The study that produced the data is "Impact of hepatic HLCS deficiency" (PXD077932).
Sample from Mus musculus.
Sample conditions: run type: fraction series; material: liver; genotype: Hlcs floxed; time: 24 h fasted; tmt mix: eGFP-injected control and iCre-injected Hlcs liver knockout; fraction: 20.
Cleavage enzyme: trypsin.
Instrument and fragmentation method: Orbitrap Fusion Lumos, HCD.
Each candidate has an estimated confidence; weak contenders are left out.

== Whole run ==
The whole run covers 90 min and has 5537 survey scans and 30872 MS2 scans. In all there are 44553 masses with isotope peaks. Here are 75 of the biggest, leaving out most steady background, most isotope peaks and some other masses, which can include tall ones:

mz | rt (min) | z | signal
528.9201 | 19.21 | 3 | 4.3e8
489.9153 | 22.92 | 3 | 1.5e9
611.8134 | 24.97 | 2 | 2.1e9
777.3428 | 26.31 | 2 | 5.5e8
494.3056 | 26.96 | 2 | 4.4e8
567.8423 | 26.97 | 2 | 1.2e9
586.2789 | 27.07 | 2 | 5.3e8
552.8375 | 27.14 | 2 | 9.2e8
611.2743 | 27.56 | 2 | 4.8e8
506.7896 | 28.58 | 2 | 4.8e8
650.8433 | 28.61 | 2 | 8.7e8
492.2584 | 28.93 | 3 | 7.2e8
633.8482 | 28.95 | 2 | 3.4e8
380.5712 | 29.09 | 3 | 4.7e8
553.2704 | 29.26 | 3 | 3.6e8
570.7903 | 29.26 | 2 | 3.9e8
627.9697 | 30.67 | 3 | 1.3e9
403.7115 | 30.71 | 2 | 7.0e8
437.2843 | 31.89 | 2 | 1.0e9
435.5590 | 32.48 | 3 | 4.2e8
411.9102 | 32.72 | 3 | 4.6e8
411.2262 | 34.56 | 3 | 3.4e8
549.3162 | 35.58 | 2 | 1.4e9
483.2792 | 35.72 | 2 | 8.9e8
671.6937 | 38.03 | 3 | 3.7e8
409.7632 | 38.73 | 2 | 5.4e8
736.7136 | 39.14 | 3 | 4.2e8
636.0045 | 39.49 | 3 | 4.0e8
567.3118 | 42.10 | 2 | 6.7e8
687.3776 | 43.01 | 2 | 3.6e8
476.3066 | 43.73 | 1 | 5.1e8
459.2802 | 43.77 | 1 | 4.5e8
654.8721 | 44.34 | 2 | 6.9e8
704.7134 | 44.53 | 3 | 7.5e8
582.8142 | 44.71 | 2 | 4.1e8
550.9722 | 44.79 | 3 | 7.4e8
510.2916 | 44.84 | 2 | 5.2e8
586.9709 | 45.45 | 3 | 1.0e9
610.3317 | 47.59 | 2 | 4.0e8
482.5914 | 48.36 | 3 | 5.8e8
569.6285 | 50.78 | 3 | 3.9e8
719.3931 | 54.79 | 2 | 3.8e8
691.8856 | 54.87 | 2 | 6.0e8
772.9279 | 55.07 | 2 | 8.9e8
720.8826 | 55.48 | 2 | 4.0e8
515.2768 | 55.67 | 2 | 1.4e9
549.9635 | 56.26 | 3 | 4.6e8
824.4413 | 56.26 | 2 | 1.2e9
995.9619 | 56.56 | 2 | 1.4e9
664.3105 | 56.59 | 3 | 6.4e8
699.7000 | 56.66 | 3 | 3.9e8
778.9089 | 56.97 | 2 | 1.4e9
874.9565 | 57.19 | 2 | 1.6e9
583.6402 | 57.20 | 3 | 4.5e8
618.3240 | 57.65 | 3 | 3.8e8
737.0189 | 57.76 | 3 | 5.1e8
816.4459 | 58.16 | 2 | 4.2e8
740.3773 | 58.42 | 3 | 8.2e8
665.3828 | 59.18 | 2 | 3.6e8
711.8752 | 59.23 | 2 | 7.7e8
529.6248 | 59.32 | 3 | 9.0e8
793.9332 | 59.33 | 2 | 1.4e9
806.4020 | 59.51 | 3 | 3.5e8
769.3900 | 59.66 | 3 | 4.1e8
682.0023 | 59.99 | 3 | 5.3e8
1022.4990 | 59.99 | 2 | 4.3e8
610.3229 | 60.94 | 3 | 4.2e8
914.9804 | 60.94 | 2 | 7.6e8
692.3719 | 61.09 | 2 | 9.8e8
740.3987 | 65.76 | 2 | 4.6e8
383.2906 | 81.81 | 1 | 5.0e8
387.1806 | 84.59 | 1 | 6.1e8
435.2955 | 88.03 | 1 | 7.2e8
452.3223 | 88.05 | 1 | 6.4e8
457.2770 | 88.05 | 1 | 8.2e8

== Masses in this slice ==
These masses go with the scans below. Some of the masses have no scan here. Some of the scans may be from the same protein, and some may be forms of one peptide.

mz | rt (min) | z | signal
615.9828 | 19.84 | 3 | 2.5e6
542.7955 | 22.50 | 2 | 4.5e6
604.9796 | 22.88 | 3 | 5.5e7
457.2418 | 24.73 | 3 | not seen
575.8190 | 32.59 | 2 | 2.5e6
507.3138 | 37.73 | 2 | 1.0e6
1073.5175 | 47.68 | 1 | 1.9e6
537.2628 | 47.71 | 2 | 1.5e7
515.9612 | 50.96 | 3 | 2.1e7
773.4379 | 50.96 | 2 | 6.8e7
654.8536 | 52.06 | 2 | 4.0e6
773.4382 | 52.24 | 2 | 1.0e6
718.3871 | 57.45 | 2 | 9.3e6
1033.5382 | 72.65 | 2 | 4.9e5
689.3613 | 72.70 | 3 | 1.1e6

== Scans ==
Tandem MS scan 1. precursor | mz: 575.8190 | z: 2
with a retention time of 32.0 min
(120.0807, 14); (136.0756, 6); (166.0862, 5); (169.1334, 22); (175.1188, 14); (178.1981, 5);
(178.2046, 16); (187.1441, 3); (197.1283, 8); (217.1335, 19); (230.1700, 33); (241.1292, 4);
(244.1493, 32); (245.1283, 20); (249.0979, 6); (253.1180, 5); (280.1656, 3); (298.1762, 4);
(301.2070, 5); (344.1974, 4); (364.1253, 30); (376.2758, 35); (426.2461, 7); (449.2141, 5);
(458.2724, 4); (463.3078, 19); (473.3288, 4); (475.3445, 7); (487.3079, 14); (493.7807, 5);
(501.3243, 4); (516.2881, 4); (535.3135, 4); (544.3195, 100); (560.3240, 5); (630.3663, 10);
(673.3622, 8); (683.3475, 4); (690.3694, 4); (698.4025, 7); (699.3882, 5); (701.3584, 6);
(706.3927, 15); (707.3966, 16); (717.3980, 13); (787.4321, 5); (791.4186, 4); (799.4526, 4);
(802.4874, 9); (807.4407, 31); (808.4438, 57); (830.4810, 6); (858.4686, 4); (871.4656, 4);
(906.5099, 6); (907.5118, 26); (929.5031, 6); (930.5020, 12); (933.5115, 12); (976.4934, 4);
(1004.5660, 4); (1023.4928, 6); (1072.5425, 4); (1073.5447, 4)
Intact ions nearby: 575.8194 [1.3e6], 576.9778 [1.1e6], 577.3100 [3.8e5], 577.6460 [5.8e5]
Assignment: FPVTENSK[TMT6plex], firm, 98%
Source protein: Nicotinamide phosphoribosyltransferase (Nampt, Q99KQ4)
Fragment ions: 376.2758 (y1) | 463.3078 (y2) | 706.3927 (y4) | 807.4407 (y5) | 906.5099 (y6) | 245.1283 (b2) | 344.1974 (b3) | 560.3240 (y3-NH3) | 217.1335 (a2) | 280.1656 (internal PVT-H2O) | 298.1762 (internal PVT) | 120.0807 (Imm-F) | 230.1700 (whole tag)

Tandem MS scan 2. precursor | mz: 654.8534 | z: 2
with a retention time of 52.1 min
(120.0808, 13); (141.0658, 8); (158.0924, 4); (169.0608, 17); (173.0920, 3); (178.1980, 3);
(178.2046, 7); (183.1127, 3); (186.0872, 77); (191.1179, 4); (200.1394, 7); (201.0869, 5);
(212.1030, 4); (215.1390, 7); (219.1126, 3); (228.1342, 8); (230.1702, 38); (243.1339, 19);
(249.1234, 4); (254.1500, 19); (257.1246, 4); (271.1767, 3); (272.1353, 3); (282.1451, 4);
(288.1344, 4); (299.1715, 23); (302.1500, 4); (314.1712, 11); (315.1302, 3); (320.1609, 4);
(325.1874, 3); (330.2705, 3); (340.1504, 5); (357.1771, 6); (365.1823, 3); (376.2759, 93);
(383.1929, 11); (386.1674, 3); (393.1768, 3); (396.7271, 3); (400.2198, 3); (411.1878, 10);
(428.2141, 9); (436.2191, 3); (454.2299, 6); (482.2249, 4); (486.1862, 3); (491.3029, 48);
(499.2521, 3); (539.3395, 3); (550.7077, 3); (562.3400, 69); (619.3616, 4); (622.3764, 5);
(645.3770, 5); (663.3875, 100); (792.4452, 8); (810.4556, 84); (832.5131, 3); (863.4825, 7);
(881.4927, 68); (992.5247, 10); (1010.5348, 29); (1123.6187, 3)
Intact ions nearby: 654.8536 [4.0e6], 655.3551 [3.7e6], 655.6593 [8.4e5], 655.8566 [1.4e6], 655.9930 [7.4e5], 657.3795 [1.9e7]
Assignment: ANLEAFTADK[TMT6plex], firm, 99%
Source protein: Kinesin-1 heavy chain (Kif5b, Q61768)
Fragment ions: 376.2759 (y1) | 491.3029 (y2) | 562.3400 (y3) | 663.3875 (y4) | 810.4556 (y5) | 881.4927 (y6) | 1010.5348 (y7) | 1123.6187 (y8) | 186.0872 (b2) | 299.1715 (b3) | 428.2141 (b4) | 499.2521 (b5) | 645.3770 (y4-H2O) | 792.4452 (y5-H2O) | 396.7271 (y5-H2O 2+) | 863.4825 (y6-H2O) | 992.5247 (y7-H2O) | 169.0608 (b2-NH3) | 282.1451 (b3-NH3) | 411.1878 (b4-NH3) | 482.2249 (b5-NH3) | 158.0924 (a2) | 271.1767 (a3) | 400.2198 (a4) | 173.0920 (internal TA) | 191.1179 (internal AF-CO) | 200.1394 (internal NL-CO) | 201.0869 (internal EA) | 215.1390 (internal LE-CO) | 219.1126 (internal AF) | 228.1342 (internal NL) | 243.1339 (internal LE) | 249.1234 (internal FT) | 302.1500 (internal AFT-H2O) | 314.1712 (internal LEA) | 320.1609 (internal AFT) | 357.1771 (internal NLE) | 120.0808 (Imm-F) | 230.1702 (whole tag)

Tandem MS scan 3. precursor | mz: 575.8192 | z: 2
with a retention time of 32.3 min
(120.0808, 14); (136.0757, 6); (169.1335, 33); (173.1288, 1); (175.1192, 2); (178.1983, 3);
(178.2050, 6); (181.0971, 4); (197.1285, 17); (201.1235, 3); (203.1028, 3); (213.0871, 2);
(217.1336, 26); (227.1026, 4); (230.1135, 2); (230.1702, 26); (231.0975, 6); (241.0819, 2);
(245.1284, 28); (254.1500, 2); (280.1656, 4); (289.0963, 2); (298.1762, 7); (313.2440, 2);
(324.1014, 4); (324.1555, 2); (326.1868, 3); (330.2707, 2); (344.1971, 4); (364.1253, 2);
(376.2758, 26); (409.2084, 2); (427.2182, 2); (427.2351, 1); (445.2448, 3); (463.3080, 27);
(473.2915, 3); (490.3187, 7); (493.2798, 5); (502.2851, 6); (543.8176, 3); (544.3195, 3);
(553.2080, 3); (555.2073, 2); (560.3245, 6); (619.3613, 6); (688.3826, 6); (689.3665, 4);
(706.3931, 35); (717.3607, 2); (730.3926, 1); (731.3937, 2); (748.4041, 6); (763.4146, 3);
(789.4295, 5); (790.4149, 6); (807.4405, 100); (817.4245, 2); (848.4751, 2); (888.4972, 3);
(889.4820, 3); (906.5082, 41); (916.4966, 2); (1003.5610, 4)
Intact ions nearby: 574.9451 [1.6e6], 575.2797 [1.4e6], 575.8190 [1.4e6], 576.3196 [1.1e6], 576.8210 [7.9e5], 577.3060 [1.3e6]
Same precursor as scan 1 and at about the same time. Shared peaks include scan 1's b2, b3, y1, y2, y4, y5 and y6.
Assignment: FPVTENSK[TMT6plex], firm, 99%
Source protein: Nicotinamide phosphoribosyltransferase (Nampt, Q99KQ4)
Fragment ions: 376.2758 (y1) | 463.3080 (y2) | 706.3931 (y4) | 807.4405 (y5) | 906.5082 (y6) | 1003.5610 (y7) | 502.2851 (y7 2+) | 245.1284 (b2) | 344.1971 (b3) | 445.2448 (b4) | 560.3245 (y3-NH3) | 688.3826 (y4-H2O) | 689.3665 (y4-NH3) | 789.4295 (y5-H2O) | 790.4149 (y5-NH3) | 888.4972 (y6-H2O) | 889.4820 (y6-NH3) | 493.2798 (y7-H2O 2+) | 326.1868 (b3-H2O) | 427.2351 (b4-H2O) | 217.1336 (a2) | 169.1335 (internal PV-CO) | 173.1288 (internal VT-CO) | 197.1285 (internal PV) | 201.1235 (internal VT) | 203.1028 (internal TE-CO) | 213.0871 (internal TE-H2O) | 231.0975 (internal TE) | 280.1656 (internal PVT-H2O) | 298.1762 (internal PVT) | 427.2182 (internal PVTE) | 120.0808 (Imm-F) | 230.1702 (whole tag)

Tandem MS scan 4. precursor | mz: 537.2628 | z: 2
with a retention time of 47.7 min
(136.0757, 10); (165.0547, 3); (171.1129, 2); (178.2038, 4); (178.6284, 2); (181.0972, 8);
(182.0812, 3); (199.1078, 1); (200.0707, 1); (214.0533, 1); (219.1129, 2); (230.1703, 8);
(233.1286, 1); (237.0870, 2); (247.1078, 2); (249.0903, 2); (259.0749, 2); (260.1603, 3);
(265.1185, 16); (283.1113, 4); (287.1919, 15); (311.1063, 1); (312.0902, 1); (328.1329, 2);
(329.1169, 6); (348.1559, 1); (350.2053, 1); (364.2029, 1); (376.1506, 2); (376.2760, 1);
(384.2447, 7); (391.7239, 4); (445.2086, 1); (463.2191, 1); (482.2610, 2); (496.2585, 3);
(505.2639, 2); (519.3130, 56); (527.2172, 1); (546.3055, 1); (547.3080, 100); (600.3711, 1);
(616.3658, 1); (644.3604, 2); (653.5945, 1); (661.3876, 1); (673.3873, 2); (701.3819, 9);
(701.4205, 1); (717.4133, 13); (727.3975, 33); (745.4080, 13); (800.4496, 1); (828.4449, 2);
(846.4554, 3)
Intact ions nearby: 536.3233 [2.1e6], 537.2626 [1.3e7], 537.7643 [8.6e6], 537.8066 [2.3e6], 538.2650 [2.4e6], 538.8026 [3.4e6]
Assignment: [TMT6plex]-GPYPTM[Oxidation]Y, firm, 99%
Source protein: Methylmalonyl-CoA mutase, mitochondrial (Mmut, P16332)
Fragment ions: 182.0812 (y1) | 329.1169 (y2) | 527.2172 (y4) | 287.1919 (b1) | 384.2447 (b2) | 547.3080 (b3) | 644.3604 (b4) | 745.4080 (b5) | 265.1185 (y2-CH4SO) | 311.1063 (y2-H2O) | 463.2191 (y4-CH4SO) | 727.3975 (b5-H2O) | 828.4449 (b6-CH4SO) | 519.3130 (a3) | 616.3658 (a4) | 717.4133 (a5) | 505.2639 (prec-CH4SO 2+) | 171.1129 (internal PT-CO) | 181.0972 (internal PT-H2O) | 199.1078 (internal PT) | 249.0903 (internal TM[Oxidation]) | 136.0757 (Imm-Y) | 230.1703 (whole tag)

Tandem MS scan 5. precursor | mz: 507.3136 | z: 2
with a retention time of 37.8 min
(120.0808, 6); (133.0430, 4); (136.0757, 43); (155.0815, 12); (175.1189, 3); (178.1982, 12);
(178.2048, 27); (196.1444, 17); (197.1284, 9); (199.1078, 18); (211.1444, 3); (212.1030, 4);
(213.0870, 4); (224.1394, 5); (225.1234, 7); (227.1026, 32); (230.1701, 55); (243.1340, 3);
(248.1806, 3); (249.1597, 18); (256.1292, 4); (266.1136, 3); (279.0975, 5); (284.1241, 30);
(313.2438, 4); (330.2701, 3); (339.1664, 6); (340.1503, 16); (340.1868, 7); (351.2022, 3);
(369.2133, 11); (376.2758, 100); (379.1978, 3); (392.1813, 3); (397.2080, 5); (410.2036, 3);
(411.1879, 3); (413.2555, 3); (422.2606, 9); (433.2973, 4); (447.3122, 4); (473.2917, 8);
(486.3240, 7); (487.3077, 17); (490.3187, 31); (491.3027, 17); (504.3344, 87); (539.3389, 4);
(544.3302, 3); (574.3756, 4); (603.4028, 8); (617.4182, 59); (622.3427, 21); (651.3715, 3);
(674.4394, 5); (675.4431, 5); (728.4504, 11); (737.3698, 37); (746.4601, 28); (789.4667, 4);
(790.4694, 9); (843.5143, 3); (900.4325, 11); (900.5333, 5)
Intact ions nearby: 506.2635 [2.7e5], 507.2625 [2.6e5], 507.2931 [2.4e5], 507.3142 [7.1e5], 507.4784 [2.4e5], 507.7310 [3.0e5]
Assignment: IGPEIQK[TMT6plex], firm, 99%
Source protein: WW domain-binding protein 4 (Wbp4, Q61048)
Fragment ions: 376.2758 (y1) | 504.3344 (y2) | 617.4182 (y3) | 746.4601 (y4) | 843.5143 (y5) | 422.2606 (y5 2+) | 900.5333 (y6) | 397.2080 (b4) | 486.3240 (y2-H2O) | 487.3077 (y2-NH3) | 728.4504 (y4-H2O) | 413.2555 (y5-H2O 2+) | 379.1978 (b4-H2O) | 369.2133 (a4) | 266.1136 (internal GPE-H2O) | 284.1241 (internal GPE) | 340.1868 (internal PEI) | 230.1701 (whole tag)

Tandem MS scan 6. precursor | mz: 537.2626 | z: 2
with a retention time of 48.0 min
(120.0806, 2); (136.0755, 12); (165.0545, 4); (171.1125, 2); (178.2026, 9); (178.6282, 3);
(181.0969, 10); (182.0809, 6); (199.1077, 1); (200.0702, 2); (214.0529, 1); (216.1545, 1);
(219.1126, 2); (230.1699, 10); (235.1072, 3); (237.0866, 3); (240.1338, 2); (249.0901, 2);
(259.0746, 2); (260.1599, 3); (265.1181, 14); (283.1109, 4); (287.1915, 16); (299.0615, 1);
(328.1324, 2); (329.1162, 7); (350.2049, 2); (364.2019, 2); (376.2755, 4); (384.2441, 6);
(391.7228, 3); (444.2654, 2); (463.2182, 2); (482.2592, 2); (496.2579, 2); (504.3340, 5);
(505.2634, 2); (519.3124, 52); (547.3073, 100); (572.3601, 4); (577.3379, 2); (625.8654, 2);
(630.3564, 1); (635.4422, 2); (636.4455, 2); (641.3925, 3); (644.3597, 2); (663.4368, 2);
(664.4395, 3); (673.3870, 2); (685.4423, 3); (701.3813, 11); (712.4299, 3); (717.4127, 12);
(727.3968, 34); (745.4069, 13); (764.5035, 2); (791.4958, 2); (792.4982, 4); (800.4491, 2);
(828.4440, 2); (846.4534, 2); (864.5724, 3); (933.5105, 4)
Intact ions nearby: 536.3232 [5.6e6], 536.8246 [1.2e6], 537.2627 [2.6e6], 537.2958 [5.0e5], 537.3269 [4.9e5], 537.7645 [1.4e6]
The same precursor as scan 4 and at about the same time. Shared peaks include scan 4's b1, b2, b3, b4, b5, y1 and y2.
Assignment: [TMT6plex]-GPYPTM[Oxidation]Y, firm, 99%
Source protein: Methylmalonyl-CoA mutase, mitochondrial (Mmut, P16332)
Fragment ions: 182.0809 (y1) | 329.1162 (y2) | 287.1915 (b1) | 384.2441 (b2) | 547.3073 (b3) | 644.3597 (b4) | 745.4069 (b5) | 265.1181 (y2-CH4SO) | 463.2182 (y4-CH4SO) | 727.3968 (b5-H2O) | 828.4440 (b6-CH4SO) | 519.3124 (a3) | 717.4127 (a5) | 505.2634 (prec-CH4SO 2+) | 171.1125 (internal PT-CO) | 181.0969 (internal PT-H2O) | 199.1077 (internal PT) | 249.0901 (internal TM[Oxidation]) | 136.0755 (Imm-Y) | 230.1699 (whole tag)

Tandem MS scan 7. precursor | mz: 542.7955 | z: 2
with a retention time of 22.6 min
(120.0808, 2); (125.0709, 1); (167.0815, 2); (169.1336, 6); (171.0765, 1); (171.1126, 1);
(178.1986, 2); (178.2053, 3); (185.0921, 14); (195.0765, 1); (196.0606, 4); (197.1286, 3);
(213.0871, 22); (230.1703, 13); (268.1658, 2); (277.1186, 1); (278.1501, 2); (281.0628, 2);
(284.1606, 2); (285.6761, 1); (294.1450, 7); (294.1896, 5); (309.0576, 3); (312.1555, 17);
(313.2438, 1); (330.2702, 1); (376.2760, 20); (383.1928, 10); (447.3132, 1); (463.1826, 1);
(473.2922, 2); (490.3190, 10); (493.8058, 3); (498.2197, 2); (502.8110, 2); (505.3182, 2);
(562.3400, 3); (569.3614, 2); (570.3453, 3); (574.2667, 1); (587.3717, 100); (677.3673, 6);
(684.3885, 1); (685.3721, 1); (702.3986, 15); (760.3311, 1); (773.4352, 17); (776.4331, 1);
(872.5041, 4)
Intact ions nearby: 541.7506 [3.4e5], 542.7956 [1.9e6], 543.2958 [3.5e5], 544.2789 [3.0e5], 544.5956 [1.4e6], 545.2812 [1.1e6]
Assignment: DPVADPNK[TMT6plex], firm, 99%
Source protein: Nicotinamide phosphoribosyltransferase (Nampt, Q99KQ4)
Fragment ions: 376.2760 (y1) | 490.3190 (y2) | 587.3717 (y3) | 702.3986 (y4) | 773.4352 (y5) | 872.5041 (y6) | 213.0871 (b2) | 312.1555 (b3) | 383.1928 (b4) | 498.2197 (b5) | 473.2922 (y2-NH3) | 569.3614 (y3-H2O) | 570.3453 (y3-NH3) | 684.3885 (y4-H2O) | 685.3721 (y4-NH3) | 195.0765 (b2-H2O) | 294.1450 (b3-H2O) | 185.0921 (a2) | 284.1606 (a3) | 169.1336 (internal PV-CO) | 171.1126 (internal VA) | 197.1286 (internal PV) | 268.1658 (internal PVA) | 230.1703 (whole tag)

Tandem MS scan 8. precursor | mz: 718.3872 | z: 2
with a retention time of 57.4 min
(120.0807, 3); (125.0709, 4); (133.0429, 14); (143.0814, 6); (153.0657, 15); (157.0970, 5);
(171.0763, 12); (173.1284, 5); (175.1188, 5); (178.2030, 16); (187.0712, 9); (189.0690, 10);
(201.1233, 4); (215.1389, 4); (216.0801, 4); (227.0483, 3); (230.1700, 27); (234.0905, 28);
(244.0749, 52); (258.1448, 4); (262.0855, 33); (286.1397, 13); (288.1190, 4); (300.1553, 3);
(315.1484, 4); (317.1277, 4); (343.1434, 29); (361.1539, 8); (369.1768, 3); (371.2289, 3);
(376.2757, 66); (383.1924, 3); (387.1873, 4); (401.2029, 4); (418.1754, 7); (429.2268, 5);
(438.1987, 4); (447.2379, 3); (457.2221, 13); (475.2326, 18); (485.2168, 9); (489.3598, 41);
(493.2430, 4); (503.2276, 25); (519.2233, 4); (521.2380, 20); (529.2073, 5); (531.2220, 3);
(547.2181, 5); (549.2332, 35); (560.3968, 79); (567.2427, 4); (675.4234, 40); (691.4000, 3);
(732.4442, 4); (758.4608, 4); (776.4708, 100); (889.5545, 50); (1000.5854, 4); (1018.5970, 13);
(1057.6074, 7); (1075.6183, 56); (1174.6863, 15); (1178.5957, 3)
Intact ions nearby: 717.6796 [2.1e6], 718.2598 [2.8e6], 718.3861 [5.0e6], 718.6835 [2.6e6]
Assignment: C[Carbamidomethyl]TVGEITDALK[TMT6plex], firm, 99%
Source protein: Methylmalonyl-CoA mutase, mitochondrial (Mmut, P16332)
Fragment ions: 376.2757 (y1) | 489.3598 (y2) | 560.3968 (y3) | 675.4234 (y4) | 776.4708 (y5) | 889.5545 (y6) | 1018.5970 (y7) | 1075.6183 (y8) | 1174.6863 (y9) | 262.0855 (b2) | 361.1539 (b3) | 418.1754 (b4) | 547.2181 (b5) | 758.4608 (y5-H2O) | 1000.5854 (y7-H2O) | 1057.6074 (y8-H2O) | 244.0749 (b2-H2O) | 343.1434 (b3-H2O) | 529.2073 (b5-H2O) | 133.0429 (a1) | 234.0905 (a2) | 519.2233 (a5) | 157.0970 (internal VG) | 173.1284 (internal TV-CO) | 187.0712 (internal GE) | 201.1233 (internal TV) | 215.1389 (internal IT) | 258.1448 (internal TVG) | 286.1397 (internal VGE) | 288.1190 (internal TDA) | 300.1553 (internal GEI) | 387.1873 (internal TVGE) | 401.2029 (internal GEIT) | 230.1700 (whole tag)

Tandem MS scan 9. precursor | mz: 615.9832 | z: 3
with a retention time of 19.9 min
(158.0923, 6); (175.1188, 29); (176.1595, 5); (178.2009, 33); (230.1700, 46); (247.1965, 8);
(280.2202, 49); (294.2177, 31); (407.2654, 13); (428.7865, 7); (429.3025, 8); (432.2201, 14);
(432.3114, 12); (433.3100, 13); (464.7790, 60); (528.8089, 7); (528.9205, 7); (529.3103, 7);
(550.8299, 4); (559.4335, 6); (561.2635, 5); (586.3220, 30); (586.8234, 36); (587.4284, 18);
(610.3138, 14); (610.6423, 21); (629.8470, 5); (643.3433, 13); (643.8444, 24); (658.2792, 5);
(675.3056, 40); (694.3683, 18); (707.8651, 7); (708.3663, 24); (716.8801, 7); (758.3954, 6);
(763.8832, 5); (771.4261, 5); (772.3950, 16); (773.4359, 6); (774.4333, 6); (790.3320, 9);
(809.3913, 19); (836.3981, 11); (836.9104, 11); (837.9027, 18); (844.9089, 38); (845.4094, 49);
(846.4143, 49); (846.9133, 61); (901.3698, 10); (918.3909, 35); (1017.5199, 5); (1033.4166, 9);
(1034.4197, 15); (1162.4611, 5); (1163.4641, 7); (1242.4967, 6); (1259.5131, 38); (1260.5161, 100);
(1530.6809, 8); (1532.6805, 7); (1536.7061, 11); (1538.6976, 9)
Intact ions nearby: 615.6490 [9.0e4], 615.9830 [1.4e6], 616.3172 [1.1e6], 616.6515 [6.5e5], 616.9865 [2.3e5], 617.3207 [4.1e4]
Assignment: [TMT6plex]-K[TMT6plex]PEDQDNEQER, firm, 99%
Source protein: RNA polymerase II subunit A C-terminal domain phosphatase (Ctdp1, Q7TSG2)
Fragment ions: 175.1188 (y1) | 432.2201 (y3) | 561.2635 (y4) | 675.3056 (y5) | 790.3320 (y6) | 918.3909 (y7) | 1033.4166 (y8) | 1162.4611 (y9) | 1259.5131 (y10) | 587.4284 (b1) | 294.2177 (b1 2+) | 407.2654 (b3 2+) | 464.7790 (b4 2+) | 528.8089 (b5 2+) | 586.3220 (b6 2+) | 643.3433 (b7 2+) | 707.8651 (b8 2+) | 158.0923 (y1-NH3) | 658.2792 (y5-NH3) | 901.3698 (y7-NH3) | 1242.4967 (y10-NH3) | 559.4335 (a1) | 610.3138 (prec-NH3 3+) | 230.1700 (whole tag) | 529.3103 (b5 2+ iso1) | 586.8234 (b6 2+ iso1) | 1163.4641 (y9 iso1)

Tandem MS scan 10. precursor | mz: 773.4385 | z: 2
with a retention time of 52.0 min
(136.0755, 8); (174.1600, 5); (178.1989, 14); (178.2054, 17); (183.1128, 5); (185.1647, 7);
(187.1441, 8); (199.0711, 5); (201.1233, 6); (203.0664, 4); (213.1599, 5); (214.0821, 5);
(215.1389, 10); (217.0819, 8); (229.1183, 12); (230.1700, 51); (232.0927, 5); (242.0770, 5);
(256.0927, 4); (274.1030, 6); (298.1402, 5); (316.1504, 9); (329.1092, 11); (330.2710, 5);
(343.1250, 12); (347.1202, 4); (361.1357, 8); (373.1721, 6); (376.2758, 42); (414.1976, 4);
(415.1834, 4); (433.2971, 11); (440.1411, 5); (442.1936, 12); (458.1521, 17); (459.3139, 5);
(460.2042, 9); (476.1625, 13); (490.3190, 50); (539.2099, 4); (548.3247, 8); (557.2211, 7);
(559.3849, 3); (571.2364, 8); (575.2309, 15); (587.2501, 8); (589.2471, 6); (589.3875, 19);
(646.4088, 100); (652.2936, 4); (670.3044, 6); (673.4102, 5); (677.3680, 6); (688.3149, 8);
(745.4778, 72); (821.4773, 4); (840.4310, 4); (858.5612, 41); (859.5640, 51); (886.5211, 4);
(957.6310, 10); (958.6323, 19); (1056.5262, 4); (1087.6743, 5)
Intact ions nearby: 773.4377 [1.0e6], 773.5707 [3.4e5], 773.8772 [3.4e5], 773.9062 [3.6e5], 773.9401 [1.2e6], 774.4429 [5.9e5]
Assignment: IDSGSEVIVGVNK[TMT6plex], firm, 99%
Source protein: Methylmalonyl-CoA mutase, mitochondrial (Mmut, P16332)
Fragment ions: 376.2758 (y1) | 490.3190 (y2) | 589.3875 (y3) | 646.4088 (y4) | 745.4778 (y5) | 858.5612 (y6) | 957.6310 (y7) | 229.1183 (b2) | 316.1504 (b3) | 373.1721 (b4) | 460.2042 (b5) | 589.2471 (b6) | 688.3149 (b7) | 298.1402 (b3-H2O) | 442.1936 (b5-H2O) | 571.2364 (b6-H2O) | 670.3044 (b7-H2O) | 201.1233 (a2) | 185.1647 (internal VI-CO) | 199.0711 (internal SE-H2O) | 203.0664 (internal DS) | 213.1599 (internal VI) | 214.0821 (internal SGS-H2O) | 217.0819 (internal SE) | 232.0927 (internal SGS) | 256.0927 (internal GSE-H2O) | 274.1030 (internal GSE) | 347.1202 (internal DSGS) | 361.1357 (internal SGSE) | 230.1700 (whole tag)

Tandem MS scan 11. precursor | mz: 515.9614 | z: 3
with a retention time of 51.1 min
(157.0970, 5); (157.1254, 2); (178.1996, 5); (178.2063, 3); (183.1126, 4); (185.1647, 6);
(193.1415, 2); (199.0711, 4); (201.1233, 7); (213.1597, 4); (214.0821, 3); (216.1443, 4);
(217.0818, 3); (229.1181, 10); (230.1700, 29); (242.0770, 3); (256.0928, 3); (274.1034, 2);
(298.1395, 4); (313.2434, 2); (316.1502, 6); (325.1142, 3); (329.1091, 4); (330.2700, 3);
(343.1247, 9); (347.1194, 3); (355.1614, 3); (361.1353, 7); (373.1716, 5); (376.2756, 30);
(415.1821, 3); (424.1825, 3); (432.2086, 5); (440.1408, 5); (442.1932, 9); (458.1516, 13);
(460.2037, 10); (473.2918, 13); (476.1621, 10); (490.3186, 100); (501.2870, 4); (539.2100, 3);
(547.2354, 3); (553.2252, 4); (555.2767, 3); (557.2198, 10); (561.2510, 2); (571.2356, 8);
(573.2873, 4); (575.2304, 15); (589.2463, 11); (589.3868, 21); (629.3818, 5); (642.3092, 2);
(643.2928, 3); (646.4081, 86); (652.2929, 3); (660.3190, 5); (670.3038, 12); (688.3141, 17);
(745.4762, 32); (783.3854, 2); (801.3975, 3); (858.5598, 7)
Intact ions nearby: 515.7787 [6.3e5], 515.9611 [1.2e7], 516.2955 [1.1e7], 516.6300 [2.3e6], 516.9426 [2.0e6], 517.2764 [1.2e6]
The same neutral mass as scan 10, in a different charge state. The peaks in common include that scan's b6, b7, y1, y2, y3, y4, y5 and y6.
Assignment: IDSGSEVIVGVNK[TMT6plex], firm, 99%
Source protein: Methylmalonyl-CoA mutase, mitochondrial (Mmut, P16332)
Fragment ions: 376.2756 (y1) | 490.3186 (y2) | 589.3868 (y3) | 646.4081 (y4) | 745.4762 (y5) | 858.5598 (y6) | 229.1181 (b2) | 316.1502 (b3) | 373.1716 (b4) | 460.2037 (b5) | 589.2463 (b6) | 688.3141 (b7) | 801.3975 (b8) | 473.2918 (y2-NH3) | 629.3818 (y4-NH3) | 298.1395 (b3-H2O) | 355.1614 (b4-H2O) | 442.1932 (b5-H2O) | 571.2356 (b6-H2O) | 670.3038 (b7-H2O) | 783.3854 (b8-H2O) | 201.1233 (a2) | 432.2086 (a5) | 561.2510 (a6) | 660.3190 (a7) | 157.0970 (internal VG) | 185.1647 (internal VI-CO) | 199.0711 (internal SE-H2O) | 213.1597 (internal VI) | 217.0818 (internal SE) | 256.0928 (internal GSE-H2O) | 274.1034 (internal GSE) | 347.1194 (internal DSGS) | 361.1353 (internal SGSE) | 230.1700 (whole tag)

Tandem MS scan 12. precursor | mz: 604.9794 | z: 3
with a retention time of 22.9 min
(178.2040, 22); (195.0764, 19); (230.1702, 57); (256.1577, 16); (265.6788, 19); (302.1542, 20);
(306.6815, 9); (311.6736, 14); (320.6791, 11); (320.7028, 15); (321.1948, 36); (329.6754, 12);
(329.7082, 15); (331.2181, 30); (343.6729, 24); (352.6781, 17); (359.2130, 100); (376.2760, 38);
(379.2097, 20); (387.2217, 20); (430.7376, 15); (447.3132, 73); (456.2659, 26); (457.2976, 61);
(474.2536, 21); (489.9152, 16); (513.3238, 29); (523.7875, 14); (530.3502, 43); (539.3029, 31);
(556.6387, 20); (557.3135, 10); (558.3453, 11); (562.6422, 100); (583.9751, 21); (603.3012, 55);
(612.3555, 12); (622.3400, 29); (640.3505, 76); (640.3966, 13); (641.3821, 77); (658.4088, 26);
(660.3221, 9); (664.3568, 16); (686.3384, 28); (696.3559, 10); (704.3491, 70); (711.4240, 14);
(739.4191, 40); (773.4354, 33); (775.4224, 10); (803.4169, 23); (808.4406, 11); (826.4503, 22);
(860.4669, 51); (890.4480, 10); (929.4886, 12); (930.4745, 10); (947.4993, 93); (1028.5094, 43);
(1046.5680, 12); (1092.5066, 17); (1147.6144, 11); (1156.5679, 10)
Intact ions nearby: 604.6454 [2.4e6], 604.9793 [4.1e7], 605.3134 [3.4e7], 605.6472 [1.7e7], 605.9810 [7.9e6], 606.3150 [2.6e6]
Assignment: no confident match

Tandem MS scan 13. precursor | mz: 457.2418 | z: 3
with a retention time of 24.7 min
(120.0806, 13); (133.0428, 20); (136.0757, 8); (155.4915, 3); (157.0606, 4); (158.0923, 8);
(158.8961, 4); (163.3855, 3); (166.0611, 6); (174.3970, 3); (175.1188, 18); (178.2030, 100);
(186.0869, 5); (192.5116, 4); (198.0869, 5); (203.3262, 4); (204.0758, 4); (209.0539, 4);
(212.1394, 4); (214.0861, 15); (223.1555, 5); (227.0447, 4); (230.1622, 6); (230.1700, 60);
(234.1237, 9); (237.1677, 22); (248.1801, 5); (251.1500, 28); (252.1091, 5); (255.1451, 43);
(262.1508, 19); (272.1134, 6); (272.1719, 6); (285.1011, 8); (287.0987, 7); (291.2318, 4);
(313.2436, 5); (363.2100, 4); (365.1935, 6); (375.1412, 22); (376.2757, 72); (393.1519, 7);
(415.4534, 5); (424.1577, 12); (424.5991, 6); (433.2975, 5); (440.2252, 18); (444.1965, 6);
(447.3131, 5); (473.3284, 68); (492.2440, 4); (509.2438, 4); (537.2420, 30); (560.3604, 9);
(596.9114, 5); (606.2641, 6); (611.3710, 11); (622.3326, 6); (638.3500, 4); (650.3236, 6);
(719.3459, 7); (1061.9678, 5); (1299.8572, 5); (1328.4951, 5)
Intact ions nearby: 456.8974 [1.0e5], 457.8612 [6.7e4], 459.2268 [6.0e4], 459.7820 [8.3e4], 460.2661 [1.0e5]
Assignment: LHNGDLC[Carbamidomethyl]SPK[TMT6plex], firm, 99%
Source protein: Microtubule-associated tumor suppressor 1 homolog (Mtus1, Q5HZI1)
Fragment ions: 376.2757 (y1) | 473.3284 (y2) | 237.1677 (y2 2+) | 560.3604 (y3) | 251.1500 (b2) | 365.1935 (b3) | 537.2420 (b5) | 650.3236 (b6) | 272.1719 (y3-NH3 2+) | 223.1555 (a2) | 509.2438 (a5) | 622.3326 (a6) | 287.0987 (internal NGD) | 424.1577 (internal HNGD) | 133.0428 (Imm-C(cam)) | 230.1700 (whole tag)

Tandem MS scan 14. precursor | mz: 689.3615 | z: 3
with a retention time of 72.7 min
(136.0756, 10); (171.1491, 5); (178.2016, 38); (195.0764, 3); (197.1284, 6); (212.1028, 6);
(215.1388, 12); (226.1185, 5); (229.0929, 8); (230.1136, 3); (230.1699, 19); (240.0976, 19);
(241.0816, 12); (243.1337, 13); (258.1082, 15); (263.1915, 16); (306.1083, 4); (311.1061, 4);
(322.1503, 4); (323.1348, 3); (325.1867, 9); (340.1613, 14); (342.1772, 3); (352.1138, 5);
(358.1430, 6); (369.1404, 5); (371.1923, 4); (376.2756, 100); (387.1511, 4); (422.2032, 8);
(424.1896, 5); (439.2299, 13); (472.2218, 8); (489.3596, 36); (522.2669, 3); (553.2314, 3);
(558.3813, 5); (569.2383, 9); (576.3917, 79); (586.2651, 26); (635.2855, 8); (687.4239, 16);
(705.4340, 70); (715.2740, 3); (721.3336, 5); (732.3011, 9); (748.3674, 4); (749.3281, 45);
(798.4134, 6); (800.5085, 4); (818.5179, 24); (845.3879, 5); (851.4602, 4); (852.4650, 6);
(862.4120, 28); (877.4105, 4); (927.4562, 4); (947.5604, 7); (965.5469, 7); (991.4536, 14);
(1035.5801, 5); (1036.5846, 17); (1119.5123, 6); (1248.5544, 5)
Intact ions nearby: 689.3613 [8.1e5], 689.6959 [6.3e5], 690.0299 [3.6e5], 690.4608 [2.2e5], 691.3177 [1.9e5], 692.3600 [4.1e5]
Assignment: NPQVM[Oxidation]YLEQELESLK[TMT6plex], firm, 99%
Source protein: Microtubule-associated tumor suppressor 1 homolog (Mtus1, Q5HZI1)
Fragment ions: 376.2756 (y1) | 489.3596 (y2) | 576.3917 (y3) | 705.4340 (y4) | 818.5179 (y5) | 947.5604 (y6) | 212.1028 (b2) | 340.1613 (b3) | 439.2299 (b4) | 586.2651 (b5) | 749.3281 (b6) | 862.4120 (b7) | 991.4536 (b8) | 1119.5123 (b9) | 1248.5544 (b10) | 558.3813 (y3-H2O) | 687.4239 (y4-H2O) | 800.5085 (y5-H2O) | 195.0764 (b2-NH3) | 322.1503 (b3-H2O) | 323.1348 (b3-NH3) | 422.2032 (b4-NH3) | 522.2669 (b5-CH4SO) | 569.2383 (b5-NH3) | 732.3011 (b6-NH3) | 798.4134 (b7-CH4SO) | 845.3879 (b7-NH3) | 927.4562 (b8-CH4SO) | 721.3336 (a6) | 215.1388 (internal LE-CO) | 226.1185 (internal PQ) | 230.1136 (internal EQ-CO) | 240.0976 (internal EQ-H2O) | 243.1337 (internal LE) | 258.1082 (internal EQ) | 311.1061 (internal M[Oxidation]Y) | 325.1867 (internal PQV) | 369.1404 (internal EQE-H2O) | 371.1923 (internal LEQ) | 387.1511 (internal EQE) | 424.1896 (internal M[Oxidation]YL) | 472.2218 (internal PQVM[Oxidation]) | 553.2314 (internal M[Oxidation]YLE) | 635.2855 (internal PQVM[Oxidation]Y) | 748.3674 (internal PQVM[Oxidation]YL) | 136.0756 (Imm-Y) | 230.1699 (whole tag)

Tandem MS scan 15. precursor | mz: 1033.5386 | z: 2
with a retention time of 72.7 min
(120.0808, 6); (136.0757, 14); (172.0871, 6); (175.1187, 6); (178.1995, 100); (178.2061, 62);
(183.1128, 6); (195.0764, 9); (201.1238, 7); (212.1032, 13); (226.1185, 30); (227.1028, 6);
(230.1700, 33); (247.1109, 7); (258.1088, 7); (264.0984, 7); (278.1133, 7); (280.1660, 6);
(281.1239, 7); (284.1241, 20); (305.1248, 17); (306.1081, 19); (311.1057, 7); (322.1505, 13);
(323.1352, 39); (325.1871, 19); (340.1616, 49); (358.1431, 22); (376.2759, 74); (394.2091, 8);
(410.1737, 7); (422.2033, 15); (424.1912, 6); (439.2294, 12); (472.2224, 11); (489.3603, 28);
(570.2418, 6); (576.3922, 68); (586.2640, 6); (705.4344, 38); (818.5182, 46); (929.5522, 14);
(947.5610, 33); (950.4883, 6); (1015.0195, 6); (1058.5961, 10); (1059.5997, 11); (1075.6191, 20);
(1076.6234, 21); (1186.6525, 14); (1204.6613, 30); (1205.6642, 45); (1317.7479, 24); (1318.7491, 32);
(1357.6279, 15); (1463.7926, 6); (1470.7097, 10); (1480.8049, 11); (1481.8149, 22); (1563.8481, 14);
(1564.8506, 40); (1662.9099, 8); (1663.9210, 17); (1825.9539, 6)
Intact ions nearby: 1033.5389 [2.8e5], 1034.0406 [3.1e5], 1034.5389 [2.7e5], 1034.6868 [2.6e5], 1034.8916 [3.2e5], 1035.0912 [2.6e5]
The same neutral mass as scan 14, in a different charge state and at about the same time. Shared peaks include that scan's b4, b5, y1, y2, y3, y4, y5 and y6.
Assignment: NPQVM[Oxidation]YLEQELESLK[TMT6plex], firm, 99%
Source protein: Microtubule-associated tumor suppressor 1 homolog (Mtus1, Q5HZI1)
Fragment ions: 376.2759 (y1) | 489.3603 (y2) | 576.3922 (y3) | 705.4344 (y4) | 818.5182 (y5) | 947.5610 (y6) | 1075.6191 (y7) | 1204.6613 (y8) | 1317.7479 (y9) | 1480.8049 (y10) | 212.1032 (b2) | 340.1616 (b3) | 439.2294 (b4) | 586.2640 (b5) | 929.5522 (y6-H2O) | 1058.5961 (y7-NH3) | 1186.6525 (y8-H2O) | 1463.7926 (y10-NH3) | 1563.8481 (y11-CH4SO) | 1662.9099 (y12-CH4SO) | 195.0764 (b2-NH3) | 322.1505 (b3-H2O) | 323.1352 (b3-NH3) | 422.2033 (b4-NH3) | 183.1128 (internal SL-H2O) | 201.1238 (internal SL) | 226.1185 (internal PQ) | 247.1109 (internal VM[Oxidation]) | 258.1088 (internal EQ) | 311.1057 (internal M[Oxidation]Y) | 325.1871 (internal PQV) | 410.1737 (internal VM[Oxidation]Y) | 424.1912 (internal M[Oxidation]YL) | 472.2224 (internal PQVM[Oxidation]) | 136.0757 (Imm-Y) | 230.1700 (whole tag) | 1059.5997 (y7-NH3 iso1) | 1076.6234 (y7 iso1) | 1318.7491 (y9 iso1)

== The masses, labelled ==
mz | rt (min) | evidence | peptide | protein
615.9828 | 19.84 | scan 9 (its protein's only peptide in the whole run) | [TMT6plex]-K[TMT6plex]PEDQDNEQER | Ctdp1 (rests on one peptide)
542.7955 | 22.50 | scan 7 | DPVADPNK[TMT6plex] | Nampt
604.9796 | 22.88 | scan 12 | not assigned | -
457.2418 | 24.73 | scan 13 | LHNGDLC[Carbamidomethyl]SPK[TMT6plex] | Mtus1
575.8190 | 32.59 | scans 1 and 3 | FPVTENSK[TMT6plex] | Nampt
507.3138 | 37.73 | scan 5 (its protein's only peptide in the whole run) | IGPEIQK[TMT6plex] | Wbp4 (rests on one peptide)
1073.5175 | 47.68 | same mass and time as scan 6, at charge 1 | [TMT6plex]-GPYPTM[Oxidation]Y | Mmut
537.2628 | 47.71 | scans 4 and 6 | [TMT6plex]-GPYPTM[Oxidation]Y | Mmut
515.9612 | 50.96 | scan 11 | IDSGSEVIVGVNK[TMT6plex] | Mmut
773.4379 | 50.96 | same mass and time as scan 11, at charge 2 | IDSGSEVIVGVNK[TMT6plex] | Mmut
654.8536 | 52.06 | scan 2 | ANLEAFTADK[TMT6plex] | Kif5b
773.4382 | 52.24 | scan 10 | IDSGSEVIVGVNK[TMT6plex] | Mmut
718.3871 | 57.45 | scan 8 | C[Carbamidomethyl]TVGEITDALK[TMT6plex] | Mmut
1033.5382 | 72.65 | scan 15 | NPQVM[Oxidation]YLEQELESLK[TMT6plex] | Mtus1
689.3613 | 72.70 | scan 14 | NPQVM[Oxidation]YLEQELESLK[TMT6plex] | Mtus1

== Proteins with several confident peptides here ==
- Scans 1, 3 and 7: 2 peptides of Nicotinamide phosphoribosyltransferase (Nampt, Q99KQ4). These scans cover residues 332-339 and 416-423 of its 491 residues.
- Scans 4, 6, 8, 10 and 11: 3 peptides of Methylmalonyl-CoA mutase, mitochondrial (Mmut, P16332). These scans cover residues 92-98, 477-489 and 558-568 of its 748 residues.
- Scans 13, 14 and 15: 2 peptides of Microtubule-associated tumor suppressor 1 homolog (Mtus1, Q5HZI1). These scans cover residues 1070-1084 and 1174-1183 of its 1210 residues.